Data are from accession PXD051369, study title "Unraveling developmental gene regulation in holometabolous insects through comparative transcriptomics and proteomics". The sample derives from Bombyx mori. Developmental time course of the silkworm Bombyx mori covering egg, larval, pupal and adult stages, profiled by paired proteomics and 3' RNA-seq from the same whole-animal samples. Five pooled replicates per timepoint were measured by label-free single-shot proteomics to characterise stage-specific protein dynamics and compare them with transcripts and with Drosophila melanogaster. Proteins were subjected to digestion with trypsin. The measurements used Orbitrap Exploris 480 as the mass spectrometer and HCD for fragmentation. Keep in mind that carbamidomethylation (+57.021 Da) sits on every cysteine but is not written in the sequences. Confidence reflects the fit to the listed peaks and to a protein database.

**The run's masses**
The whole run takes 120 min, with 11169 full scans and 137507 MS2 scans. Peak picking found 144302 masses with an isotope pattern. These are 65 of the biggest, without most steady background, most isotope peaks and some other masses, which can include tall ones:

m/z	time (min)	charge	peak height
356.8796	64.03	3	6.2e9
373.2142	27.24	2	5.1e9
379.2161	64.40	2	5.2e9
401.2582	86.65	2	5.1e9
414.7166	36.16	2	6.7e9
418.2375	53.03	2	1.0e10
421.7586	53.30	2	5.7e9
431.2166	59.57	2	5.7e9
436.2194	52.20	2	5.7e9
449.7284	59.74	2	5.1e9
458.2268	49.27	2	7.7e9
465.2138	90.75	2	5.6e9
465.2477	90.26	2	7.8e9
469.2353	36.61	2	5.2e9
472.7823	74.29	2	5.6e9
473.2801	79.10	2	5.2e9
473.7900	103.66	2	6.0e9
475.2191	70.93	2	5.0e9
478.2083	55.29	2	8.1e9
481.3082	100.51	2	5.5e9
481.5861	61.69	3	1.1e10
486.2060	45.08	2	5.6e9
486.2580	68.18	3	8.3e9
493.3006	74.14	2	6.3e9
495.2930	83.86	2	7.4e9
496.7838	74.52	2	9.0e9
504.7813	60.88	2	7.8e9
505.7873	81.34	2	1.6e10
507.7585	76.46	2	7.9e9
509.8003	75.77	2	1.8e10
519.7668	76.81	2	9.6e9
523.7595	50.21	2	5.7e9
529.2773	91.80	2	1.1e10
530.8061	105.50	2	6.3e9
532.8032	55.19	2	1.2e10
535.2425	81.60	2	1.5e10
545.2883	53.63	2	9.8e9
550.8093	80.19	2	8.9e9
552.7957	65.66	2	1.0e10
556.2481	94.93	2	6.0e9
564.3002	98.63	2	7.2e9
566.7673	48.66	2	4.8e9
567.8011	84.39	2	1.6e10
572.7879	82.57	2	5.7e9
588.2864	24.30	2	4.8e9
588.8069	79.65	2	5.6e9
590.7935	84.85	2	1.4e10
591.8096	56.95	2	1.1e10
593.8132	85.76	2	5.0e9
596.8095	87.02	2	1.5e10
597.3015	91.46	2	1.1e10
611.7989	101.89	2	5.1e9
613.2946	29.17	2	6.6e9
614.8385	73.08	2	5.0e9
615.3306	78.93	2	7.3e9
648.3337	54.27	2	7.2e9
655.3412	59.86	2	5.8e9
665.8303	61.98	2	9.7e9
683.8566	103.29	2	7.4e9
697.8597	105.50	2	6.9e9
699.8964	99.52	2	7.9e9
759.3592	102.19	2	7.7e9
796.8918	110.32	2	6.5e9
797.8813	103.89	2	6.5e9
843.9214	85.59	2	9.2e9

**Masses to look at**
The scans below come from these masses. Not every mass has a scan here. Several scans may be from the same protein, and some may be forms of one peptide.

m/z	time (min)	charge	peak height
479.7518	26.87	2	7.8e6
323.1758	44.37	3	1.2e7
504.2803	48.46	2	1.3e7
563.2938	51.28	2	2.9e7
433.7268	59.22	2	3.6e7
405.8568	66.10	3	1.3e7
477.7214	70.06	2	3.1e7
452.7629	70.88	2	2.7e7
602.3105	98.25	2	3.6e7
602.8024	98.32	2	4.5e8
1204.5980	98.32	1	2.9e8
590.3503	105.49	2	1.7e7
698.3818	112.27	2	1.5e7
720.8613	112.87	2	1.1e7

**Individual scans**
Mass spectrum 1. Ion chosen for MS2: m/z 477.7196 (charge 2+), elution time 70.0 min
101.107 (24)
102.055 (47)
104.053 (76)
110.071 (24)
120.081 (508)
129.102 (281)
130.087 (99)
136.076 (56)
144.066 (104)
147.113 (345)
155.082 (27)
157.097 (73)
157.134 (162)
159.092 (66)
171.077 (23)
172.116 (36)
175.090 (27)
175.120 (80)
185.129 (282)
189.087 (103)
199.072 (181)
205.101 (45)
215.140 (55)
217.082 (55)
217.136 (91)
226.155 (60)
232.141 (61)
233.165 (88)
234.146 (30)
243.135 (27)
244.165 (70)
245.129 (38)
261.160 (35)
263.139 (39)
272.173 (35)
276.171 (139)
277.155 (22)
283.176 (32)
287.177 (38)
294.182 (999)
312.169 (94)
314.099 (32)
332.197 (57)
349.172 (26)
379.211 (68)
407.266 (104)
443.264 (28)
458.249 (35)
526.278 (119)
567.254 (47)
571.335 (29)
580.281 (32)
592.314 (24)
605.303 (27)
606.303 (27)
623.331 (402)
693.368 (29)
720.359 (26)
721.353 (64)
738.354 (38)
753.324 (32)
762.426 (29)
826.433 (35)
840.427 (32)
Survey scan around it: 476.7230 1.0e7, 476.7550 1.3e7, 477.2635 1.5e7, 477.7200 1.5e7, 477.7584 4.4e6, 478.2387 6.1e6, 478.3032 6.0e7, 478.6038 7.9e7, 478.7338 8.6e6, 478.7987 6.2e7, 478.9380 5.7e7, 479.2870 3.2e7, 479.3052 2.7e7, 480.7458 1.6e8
Proposed sequence: DTDPFFGR (99%)
From: unspecific monooxygenase (CYP9A20, A3RKJ5)
Annotated peaks:
  175.120 y1
  232.141 y2
  379.211 y3
  526.278 y4
  623.331 y5
  312.169 y5++
  738.354 y6
  217.082 b2
  606.303 y5-NH3
  199.072 b2-H2O
  314.099 b3-H2O
  189.087 a2
  120.081 imm. F

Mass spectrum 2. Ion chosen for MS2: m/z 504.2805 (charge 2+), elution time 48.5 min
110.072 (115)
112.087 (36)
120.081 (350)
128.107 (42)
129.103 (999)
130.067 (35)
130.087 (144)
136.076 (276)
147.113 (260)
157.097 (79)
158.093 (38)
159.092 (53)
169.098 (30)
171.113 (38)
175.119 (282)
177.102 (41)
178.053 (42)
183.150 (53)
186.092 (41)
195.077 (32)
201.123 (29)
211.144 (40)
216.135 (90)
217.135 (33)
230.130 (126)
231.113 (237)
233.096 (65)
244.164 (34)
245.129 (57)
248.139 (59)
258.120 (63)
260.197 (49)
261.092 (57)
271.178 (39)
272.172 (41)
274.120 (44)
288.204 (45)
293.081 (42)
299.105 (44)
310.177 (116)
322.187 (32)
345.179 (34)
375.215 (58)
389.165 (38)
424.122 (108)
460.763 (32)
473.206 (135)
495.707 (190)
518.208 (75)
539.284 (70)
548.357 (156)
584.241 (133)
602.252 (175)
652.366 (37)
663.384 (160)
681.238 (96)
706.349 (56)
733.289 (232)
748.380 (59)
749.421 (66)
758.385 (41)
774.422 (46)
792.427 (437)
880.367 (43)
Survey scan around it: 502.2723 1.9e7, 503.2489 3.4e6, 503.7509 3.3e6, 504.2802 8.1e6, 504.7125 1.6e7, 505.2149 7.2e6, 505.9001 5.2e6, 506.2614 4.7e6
Proposed sequence: SKEDFIIR (90%)
From: unspecific monooxygenase (CYP9A20, A3RKJ5)
Annotated peaks:
  175.119 y1
  288.204 y2
  548.357 y4
  663.384 y5
  792.427 y6
  460.763 y7++
  216.135 b2
  345.179 b3
  158.093 y1-NH3
  271.178 y2-NH3
  774.422 y6-H2O
  112.087 imm. R-NH3
  120.081 imm. F

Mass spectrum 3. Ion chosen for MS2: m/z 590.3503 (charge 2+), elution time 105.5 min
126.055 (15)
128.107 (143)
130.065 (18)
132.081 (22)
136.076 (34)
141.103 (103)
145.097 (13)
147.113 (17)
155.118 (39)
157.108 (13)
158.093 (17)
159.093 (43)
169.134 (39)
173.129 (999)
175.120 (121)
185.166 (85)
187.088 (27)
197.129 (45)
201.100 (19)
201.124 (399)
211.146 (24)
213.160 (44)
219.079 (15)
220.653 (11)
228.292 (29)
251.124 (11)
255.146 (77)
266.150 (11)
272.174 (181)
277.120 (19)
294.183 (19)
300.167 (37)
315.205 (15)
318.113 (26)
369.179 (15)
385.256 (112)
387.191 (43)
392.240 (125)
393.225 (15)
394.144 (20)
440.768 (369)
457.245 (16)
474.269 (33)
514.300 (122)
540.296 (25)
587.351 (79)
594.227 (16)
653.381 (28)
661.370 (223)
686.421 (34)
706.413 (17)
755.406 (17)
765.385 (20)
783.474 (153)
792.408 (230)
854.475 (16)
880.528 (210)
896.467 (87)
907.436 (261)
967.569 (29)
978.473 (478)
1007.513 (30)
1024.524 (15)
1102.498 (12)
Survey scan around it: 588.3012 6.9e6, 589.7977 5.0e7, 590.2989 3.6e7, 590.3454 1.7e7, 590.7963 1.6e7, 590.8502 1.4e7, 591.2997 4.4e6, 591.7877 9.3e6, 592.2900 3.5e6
Proposed sequence: LWPPVIALDR (95%)
From: unspecific monooxygenase (CYP9A20, A3RKJ5)
Annotated peaks:
  175.120 y1
  474.269 y4
  587.351 y5
  294.183 y5++
  686.421 y6
  783.474 y7
  392.240 y7++
  880.528 y8
  440.768 y8++
  157.108 y1-H2O
  158.093 y1-NH3
  457.245 y4-NH3
  272.174 a2
  159.093 imm. W
Likely interfering peptide: SLADMFELPR (2+, m/z 589.80): b2 201.124, y3 385.256, b4 387.191, y4 514.300, y5 661.370, y6 792.408, y7 907.436, y8 978.473

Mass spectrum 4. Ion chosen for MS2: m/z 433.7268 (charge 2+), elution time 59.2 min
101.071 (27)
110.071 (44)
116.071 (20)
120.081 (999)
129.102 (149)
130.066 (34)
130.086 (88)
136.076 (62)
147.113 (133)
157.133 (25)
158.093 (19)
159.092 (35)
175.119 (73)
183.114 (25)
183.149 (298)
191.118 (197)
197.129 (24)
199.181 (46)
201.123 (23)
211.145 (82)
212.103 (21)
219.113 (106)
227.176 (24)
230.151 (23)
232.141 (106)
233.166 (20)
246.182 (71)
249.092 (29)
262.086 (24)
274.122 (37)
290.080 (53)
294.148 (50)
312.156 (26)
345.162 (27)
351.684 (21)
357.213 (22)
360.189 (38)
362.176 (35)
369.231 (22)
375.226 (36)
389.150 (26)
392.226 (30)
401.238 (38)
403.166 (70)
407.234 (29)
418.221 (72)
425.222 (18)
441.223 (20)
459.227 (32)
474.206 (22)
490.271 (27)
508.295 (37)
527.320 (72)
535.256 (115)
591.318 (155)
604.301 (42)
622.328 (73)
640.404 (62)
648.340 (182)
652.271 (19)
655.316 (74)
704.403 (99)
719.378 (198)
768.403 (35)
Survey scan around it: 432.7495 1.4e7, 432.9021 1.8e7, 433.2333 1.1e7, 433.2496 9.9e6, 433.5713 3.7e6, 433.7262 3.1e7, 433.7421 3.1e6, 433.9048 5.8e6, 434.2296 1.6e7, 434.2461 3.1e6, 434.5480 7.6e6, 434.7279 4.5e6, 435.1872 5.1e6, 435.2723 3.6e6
Proposed sequence: FALCEVK (99%)
From: unspecific monooxygenase (CYP9A20, A3RKJ5)
Annotated peaks:
  147.113 y1
  246.182 y2
  375.226 y3
  535.256 y4
  648.340 y5
  719.378 y6
  360.189 y6++
  219.113 b2
  129.102 y1-H2O
  130.086 y1-NH3
  357.213 y3-H2O
  191.118 a2
  262.086 internal-CE-CO
  274.122 internal-LC
  290.080 internal-CE
  345.162 internal-ALC
  389.150 internal-CEV
  403.166 internal-LCE
  474.206 internal-ALCE
  120.081 imm. F

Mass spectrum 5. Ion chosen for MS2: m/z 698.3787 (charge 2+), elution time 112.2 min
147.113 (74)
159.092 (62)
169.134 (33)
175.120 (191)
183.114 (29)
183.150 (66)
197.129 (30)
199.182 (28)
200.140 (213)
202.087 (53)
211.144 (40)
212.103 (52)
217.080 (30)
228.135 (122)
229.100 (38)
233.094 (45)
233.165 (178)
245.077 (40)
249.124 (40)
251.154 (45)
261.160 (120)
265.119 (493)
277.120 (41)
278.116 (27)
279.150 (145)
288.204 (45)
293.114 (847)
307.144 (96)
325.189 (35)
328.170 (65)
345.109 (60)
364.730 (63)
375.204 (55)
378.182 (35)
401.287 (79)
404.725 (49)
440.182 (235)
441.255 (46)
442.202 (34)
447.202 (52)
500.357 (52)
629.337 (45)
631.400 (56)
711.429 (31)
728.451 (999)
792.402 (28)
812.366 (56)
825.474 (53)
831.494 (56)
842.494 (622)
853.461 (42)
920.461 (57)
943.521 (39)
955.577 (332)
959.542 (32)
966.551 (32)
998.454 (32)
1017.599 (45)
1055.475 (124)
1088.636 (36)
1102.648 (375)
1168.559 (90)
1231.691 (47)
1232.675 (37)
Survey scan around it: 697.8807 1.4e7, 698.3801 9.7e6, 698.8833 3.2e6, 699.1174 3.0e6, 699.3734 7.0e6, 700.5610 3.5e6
Proposed sequence: YEFLNPMVIIR selected as M+1 (99%)
From: unspecific monooxygenase (CYP9A20, A3RKJ5)
Annotated peaks:
  175.120 y1
  288.204 y2
  401.287 y3
  500.357 y4
  631.400 y5
  728.451 y6
  364.730 y6++
  842.494 y7
  955.577 y8
  1102.648 y9
  1231.691 y10
  293.114 b2
  440.182 b3
  711.429 y6-NH3
  825.474 y7-NH3
  265.119 a2
  200.140 internal-LN-CO
  212.103 internal-NP
  228.135 internal-LN
  229.100 internal-PM
  233.165 internal-FL-CO
  249.124 internal-EF-CO
  261.160 internal-FL
  277.120 internal-EF
  325.189 internal-LNP
  328.170 internal-PMV
  375.204 internal-FLN
  441.255 internal-PMVI

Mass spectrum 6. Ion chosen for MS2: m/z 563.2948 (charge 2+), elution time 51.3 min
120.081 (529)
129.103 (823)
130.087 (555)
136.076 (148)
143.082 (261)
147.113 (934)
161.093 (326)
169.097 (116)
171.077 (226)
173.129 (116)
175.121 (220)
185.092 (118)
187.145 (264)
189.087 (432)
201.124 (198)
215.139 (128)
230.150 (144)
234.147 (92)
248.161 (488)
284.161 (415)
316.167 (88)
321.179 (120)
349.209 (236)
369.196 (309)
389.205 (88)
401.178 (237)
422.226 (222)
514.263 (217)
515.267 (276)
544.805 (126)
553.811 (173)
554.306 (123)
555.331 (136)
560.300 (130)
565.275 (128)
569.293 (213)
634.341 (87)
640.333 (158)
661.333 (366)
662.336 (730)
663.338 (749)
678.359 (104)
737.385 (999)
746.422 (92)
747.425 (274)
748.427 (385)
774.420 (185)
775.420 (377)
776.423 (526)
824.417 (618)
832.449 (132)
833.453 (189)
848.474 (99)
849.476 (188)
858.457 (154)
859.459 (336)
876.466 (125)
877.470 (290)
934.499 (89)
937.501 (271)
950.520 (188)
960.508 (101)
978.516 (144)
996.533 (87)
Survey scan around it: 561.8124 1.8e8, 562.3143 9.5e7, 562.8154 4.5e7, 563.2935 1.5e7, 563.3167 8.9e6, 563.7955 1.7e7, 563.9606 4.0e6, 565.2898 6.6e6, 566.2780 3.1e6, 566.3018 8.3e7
Proposed sequence: STLSPAFTSSK (99%)
From: unspecific monooxygenase (CYP9A20, A3RKJ5)
Annotated peaks:
  147.113 y1
  234.147 y2
  321.179 y3
  422.226 y4
  569.293 y5
  640.333 y6
  737.385 y7
  369.196 y7++
  824.417 y8
  937.501 y9
  189.087 b2
  389.205 b4
  129.103 y1-H2O
  130.087 y1-NH3
  171.077 b2-H2O
  284.161 b3-H2O
  161.093 a2
  316.167 internal-PAF
  120.081 imm. F

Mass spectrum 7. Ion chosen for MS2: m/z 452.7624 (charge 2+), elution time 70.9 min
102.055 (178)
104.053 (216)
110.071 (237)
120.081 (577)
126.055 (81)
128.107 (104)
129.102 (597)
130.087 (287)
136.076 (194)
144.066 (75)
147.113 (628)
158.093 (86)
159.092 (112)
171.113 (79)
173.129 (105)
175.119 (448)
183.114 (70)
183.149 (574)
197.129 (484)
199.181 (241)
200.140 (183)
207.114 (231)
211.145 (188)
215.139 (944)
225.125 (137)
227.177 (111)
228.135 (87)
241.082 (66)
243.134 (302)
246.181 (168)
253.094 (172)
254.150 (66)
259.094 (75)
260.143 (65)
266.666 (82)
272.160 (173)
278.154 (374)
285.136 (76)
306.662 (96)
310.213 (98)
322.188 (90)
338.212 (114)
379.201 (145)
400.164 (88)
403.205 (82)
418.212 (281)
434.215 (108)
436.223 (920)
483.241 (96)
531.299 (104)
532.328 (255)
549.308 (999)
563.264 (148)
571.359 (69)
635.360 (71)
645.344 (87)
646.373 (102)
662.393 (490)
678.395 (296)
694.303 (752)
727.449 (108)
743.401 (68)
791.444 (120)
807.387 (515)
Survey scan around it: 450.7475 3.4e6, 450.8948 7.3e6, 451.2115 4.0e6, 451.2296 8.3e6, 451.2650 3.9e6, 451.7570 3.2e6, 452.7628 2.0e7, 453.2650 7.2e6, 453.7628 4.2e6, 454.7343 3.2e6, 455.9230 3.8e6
Proposed sequence: ELILGTMK (99%)
From: unspecific monooxygenase (CYP9A20, A3RKJ5)
Annotated peaks:
  147.113 y1
  278.154 y2
  379.201 y3
  436.223 y4
  549.308 y5
  662.393 y6
  243.134 b2
  129.102 y1-H2O
  130.087 y1-NH3
  260.143 y2-H2O
  418.212 y4-H2O
  531.299 y5-H2O
  225.125 b2-H2O
  102.055 a1
  215.139 a2
  171.113 internal-LG
  199.181 internal-LI-CO
  227.177 internal-LI
  254.150 internal-LGT-H2O
  272.160 internal-LGT
  104.053 imm. M

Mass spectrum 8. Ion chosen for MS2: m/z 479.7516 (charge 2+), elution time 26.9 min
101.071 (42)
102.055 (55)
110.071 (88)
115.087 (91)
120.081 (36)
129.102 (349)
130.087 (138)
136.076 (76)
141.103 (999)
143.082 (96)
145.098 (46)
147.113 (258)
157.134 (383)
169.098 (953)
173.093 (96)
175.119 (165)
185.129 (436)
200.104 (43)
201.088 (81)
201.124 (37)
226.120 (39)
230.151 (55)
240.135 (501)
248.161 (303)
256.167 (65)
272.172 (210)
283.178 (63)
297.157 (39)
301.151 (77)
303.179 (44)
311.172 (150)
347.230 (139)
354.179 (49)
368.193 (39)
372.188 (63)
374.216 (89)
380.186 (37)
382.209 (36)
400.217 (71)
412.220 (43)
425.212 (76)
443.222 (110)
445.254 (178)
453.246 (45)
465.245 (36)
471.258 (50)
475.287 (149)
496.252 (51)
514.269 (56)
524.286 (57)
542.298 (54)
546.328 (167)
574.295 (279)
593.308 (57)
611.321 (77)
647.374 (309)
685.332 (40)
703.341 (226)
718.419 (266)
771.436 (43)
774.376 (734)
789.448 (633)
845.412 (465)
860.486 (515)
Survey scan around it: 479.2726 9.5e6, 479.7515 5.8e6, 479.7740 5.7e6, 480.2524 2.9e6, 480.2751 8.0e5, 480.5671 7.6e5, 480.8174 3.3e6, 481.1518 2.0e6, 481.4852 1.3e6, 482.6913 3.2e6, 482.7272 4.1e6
Proposed sequence: IAAEEAAQR (99%)
From: Uncharacterized protein (A0A8R2AGT6)
Annotated peaks:
  175.119 y1
  303.179 y2
  374.216 y3
  445.254 y4
  574.295 y5
  703.341 y6
  774.376 y7
  845.412 y8
  185.129 b2
  256.167 b3
  685.332 y6-H2O
  157.134 a2
  101.071 imm. Q
  102.055 imm. E

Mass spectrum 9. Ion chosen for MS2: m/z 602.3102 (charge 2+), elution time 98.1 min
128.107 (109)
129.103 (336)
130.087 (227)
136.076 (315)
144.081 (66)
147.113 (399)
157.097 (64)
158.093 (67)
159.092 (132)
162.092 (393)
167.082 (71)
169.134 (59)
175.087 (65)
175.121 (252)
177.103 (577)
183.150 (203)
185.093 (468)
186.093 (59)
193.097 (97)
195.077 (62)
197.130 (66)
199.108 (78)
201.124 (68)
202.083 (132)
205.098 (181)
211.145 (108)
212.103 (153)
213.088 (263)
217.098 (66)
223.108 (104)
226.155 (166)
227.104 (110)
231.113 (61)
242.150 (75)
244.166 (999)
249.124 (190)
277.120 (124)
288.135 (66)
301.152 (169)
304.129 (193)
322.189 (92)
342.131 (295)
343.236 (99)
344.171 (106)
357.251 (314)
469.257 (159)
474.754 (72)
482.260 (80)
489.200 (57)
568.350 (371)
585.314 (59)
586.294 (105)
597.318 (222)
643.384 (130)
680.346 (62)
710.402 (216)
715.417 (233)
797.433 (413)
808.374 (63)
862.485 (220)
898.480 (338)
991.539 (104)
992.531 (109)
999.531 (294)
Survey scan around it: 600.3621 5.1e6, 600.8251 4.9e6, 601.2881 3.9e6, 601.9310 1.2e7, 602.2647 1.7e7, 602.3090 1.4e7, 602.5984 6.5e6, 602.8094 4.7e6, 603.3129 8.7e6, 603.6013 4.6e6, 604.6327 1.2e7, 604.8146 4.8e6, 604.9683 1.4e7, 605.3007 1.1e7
Proposed sequence: DPEFFPNPLK (90%)
From: unspecific monooxygenase (CYP9A20, A3RKJ5)
Annotated peaks:
  147.113 y1
  357.251 y3
  568.350 y5
  715.417 y6
  862.485 y7
  213.088 b2
  342.131 b3
  489.200 b4
  129.103 y1-H2O
  130.087 y1-NH3
  195.077 b2-H2O
  185.093 a2
Likely interfering peptide: GFTTSLQFFR (2+, m/z 602.31): y1 175.121, b2 205.098, y2 322.189, y3 469.257, y4 597.318, y5 710.402, y6 797.433, y7 898.480, y8 999.531

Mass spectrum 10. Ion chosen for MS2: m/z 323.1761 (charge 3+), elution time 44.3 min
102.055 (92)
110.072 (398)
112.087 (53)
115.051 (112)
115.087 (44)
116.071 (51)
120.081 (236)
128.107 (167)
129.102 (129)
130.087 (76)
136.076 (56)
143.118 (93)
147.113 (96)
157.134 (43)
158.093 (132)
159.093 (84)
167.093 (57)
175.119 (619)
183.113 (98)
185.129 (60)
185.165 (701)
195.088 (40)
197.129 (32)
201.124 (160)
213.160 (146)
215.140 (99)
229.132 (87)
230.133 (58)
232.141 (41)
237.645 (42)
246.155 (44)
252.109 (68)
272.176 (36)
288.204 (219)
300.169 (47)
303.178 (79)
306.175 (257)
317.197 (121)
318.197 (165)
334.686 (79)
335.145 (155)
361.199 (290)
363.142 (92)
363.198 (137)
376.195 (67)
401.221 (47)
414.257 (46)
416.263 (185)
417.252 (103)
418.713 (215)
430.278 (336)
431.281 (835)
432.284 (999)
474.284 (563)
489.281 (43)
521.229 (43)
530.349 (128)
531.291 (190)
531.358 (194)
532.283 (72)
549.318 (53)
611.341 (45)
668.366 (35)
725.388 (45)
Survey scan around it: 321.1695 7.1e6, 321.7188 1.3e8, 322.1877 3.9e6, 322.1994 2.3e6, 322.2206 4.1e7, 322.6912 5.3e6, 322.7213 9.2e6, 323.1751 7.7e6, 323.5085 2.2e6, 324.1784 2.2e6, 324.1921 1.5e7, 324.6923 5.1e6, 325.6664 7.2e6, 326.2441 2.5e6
Proposed sequence: LEGGHWIR (65%); IEGGHWIR (35%)
From: unspecific monooxygenase (CYP9A20, A3RKJ5)
Annotated peaks for the first candidate:
  175.119 y1
  288.204 y2
  474.284 y3
  237.645 y3++
  611.341 y4
  306.175 y4++
  668.366 y5
  334.686 y5++
  725.388 y6
  363.198 y6++
  158.093 y1-NH3
  229.132 y3-NH3++
  418.713 y7-H2O++
  215.140 a2
  252.109 internal-GGH
  102.055 imm. E
  110.072 imm. H
  112.087 imm. R-NH3
  159.093 imm. W

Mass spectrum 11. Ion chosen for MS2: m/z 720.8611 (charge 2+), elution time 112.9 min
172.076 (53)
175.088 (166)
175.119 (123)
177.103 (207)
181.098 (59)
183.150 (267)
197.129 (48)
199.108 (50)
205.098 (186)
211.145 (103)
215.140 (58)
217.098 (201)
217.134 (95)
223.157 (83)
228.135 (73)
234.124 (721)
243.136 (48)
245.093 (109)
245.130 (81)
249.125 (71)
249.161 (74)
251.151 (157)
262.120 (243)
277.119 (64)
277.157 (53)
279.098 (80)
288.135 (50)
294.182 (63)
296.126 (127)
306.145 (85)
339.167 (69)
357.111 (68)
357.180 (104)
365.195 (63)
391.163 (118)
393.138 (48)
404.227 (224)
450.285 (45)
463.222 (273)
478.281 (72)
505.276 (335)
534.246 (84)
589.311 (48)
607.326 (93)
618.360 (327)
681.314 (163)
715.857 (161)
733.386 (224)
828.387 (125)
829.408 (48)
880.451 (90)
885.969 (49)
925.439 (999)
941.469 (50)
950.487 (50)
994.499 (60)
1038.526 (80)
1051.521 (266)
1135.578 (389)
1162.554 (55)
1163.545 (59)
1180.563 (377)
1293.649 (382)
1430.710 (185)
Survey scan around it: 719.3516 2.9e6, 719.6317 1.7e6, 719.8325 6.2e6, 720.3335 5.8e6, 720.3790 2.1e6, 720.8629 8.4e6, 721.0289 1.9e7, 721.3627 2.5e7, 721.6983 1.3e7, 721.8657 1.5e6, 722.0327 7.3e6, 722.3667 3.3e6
Proposed sequence: GFTPLPFFGNMGR (99%)
From: unspecific monooxygenase (CYP9A20, A3RKJ5)
Annotated peaks:
  175.119 y1
  534.246 y5
  681.314 y6
  828.387 y7
  925.439 y8
  463.222 y8++
  1038.526 y9
  1135.578 y10
  205.098 b2
  306.145 b3
  288.135 b3-H2O
  177.103 a2
Likely interfering peptide: NFELNIHLEGNFDLTGATR (3+, m/z 721.03): b2 262.120, b3 391.163, y4 404.227, y5 505.276, y6 618.360, y7 733.386, y8 880.451, y9 994.499, y10 1051.521, y11 1180.563, y12 1293.649, y13 1430.710

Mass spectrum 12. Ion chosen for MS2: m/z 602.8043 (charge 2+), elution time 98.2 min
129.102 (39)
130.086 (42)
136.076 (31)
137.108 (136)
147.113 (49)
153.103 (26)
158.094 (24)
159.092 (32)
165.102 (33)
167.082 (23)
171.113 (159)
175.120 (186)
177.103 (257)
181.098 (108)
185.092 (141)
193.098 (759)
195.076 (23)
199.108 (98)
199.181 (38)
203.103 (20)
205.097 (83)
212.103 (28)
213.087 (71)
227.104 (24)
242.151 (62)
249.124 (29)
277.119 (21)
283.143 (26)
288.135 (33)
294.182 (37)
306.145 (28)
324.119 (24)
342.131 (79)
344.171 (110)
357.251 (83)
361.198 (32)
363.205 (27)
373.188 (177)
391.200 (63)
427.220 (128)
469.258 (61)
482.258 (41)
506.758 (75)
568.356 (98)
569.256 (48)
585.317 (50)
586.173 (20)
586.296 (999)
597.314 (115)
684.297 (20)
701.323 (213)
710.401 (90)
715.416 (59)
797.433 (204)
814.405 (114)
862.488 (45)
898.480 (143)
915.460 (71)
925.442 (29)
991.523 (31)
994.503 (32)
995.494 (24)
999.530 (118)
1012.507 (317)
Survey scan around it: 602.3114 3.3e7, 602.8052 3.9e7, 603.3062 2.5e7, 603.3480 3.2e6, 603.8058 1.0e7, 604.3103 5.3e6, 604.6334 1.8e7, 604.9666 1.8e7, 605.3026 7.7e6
Proposed sequence: DPEFFPNPLK selected as M+1 (85%); none of these (15%)
From: unspecific monooxygenase (CYP9A20, A3RKJ5)
Annotated peaks:
  147.113 y1
  357.251 y3
  568.356 y5
  715.416 y6
  862.488 y7
  991.523 y8
  213.087 b2
  342.131 b3
  129.102 y1-H2O
  130.086 y1-NH3
  195.076 b2-H2O
  324.119 b3-H2O
  185.092 a2

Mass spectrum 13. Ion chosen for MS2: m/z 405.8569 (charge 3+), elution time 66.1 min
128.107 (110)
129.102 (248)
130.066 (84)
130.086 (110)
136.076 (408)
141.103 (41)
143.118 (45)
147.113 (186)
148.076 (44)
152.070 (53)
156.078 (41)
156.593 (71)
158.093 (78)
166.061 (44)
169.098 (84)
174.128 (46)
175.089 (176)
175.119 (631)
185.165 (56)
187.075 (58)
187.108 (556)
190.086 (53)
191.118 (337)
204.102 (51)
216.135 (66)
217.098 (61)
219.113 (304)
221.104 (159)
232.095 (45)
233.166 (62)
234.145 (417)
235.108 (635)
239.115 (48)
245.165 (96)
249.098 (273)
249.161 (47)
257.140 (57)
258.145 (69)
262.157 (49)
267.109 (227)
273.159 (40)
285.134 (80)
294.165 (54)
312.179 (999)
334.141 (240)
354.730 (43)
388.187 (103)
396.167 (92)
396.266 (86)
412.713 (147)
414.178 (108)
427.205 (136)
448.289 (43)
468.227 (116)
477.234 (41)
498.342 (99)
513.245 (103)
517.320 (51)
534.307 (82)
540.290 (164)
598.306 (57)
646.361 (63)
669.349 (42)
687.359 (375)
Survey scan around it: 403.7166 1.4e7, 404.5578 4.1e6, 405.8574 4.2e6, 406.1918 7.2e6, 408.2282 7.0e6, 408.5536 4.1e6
Proposed sequence: DFEHFLDHR (99%)
From: unspecific monooxygenase (CYP9A20, A3RKJ5)
Annotated peaks:
  175.119 y1
  312.179 y2
  156.593 y2++
  427.205 y3
  540.290 y4
  687.359 y5
  412.713 y6++
  477.234 y7++
  158.093 y1-NH3
  294.165 y2-H2O
  669.349 y5-H2O
  468.227 y7-H2O++
  235.108 a2
  396.167 internal-FEH-H2O
  414.178 internal-FEH
  513.245 internal-HFLD

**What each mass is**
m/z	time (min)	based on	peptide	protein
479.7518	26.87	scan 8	IAAEEAAQR	Uncharacterized protein (A0A8R2AGT6)
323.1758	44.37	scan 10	LEGGHWIR (I or L uncertain)	CYP9A20
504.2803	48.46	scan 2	SKEDFIIR	CYP9A20
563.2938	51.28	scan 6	STLSPAFTSSK	CYP9A20
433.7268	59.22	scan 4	FALCEVK	CYP9A20
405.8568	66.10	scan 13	DFEHFLDHR	CYP9A20
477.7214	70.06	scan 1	DTDPFFGR	CYP9A20
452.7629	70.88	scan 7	ELILGTMK	CYP9A20
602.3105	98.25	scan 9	DPEFFPNPLK	CYP9A20
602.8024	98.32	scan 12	DPEFFPNPLK selected as M+1	CYP9A20
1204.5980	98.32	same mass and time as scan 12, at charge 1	DPEFFPNPLK selected as M+1	CYP9A20
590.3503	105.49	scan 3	LWPPVIALDR	CYP9A20
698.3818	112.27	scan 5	YEFLNPMVIIR selected as M+1	CYP9A20
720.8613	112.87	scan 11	GFTPLPFFGNMGR	CYP9A20

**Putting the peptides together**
- Scans 1, 2, 3, 4, 5, 6, 7, 9, 10, 11, 12 and 13: 11 peptides of unspecific monooxygenase (CYP9A20, A3RKJ5). These scans cover residues 32-44, 72-82, 94-102, 108-115, 130-140, 252-259, 391-400, 415-422, 437-446, 480-486 and 519-526 of its 531 residues.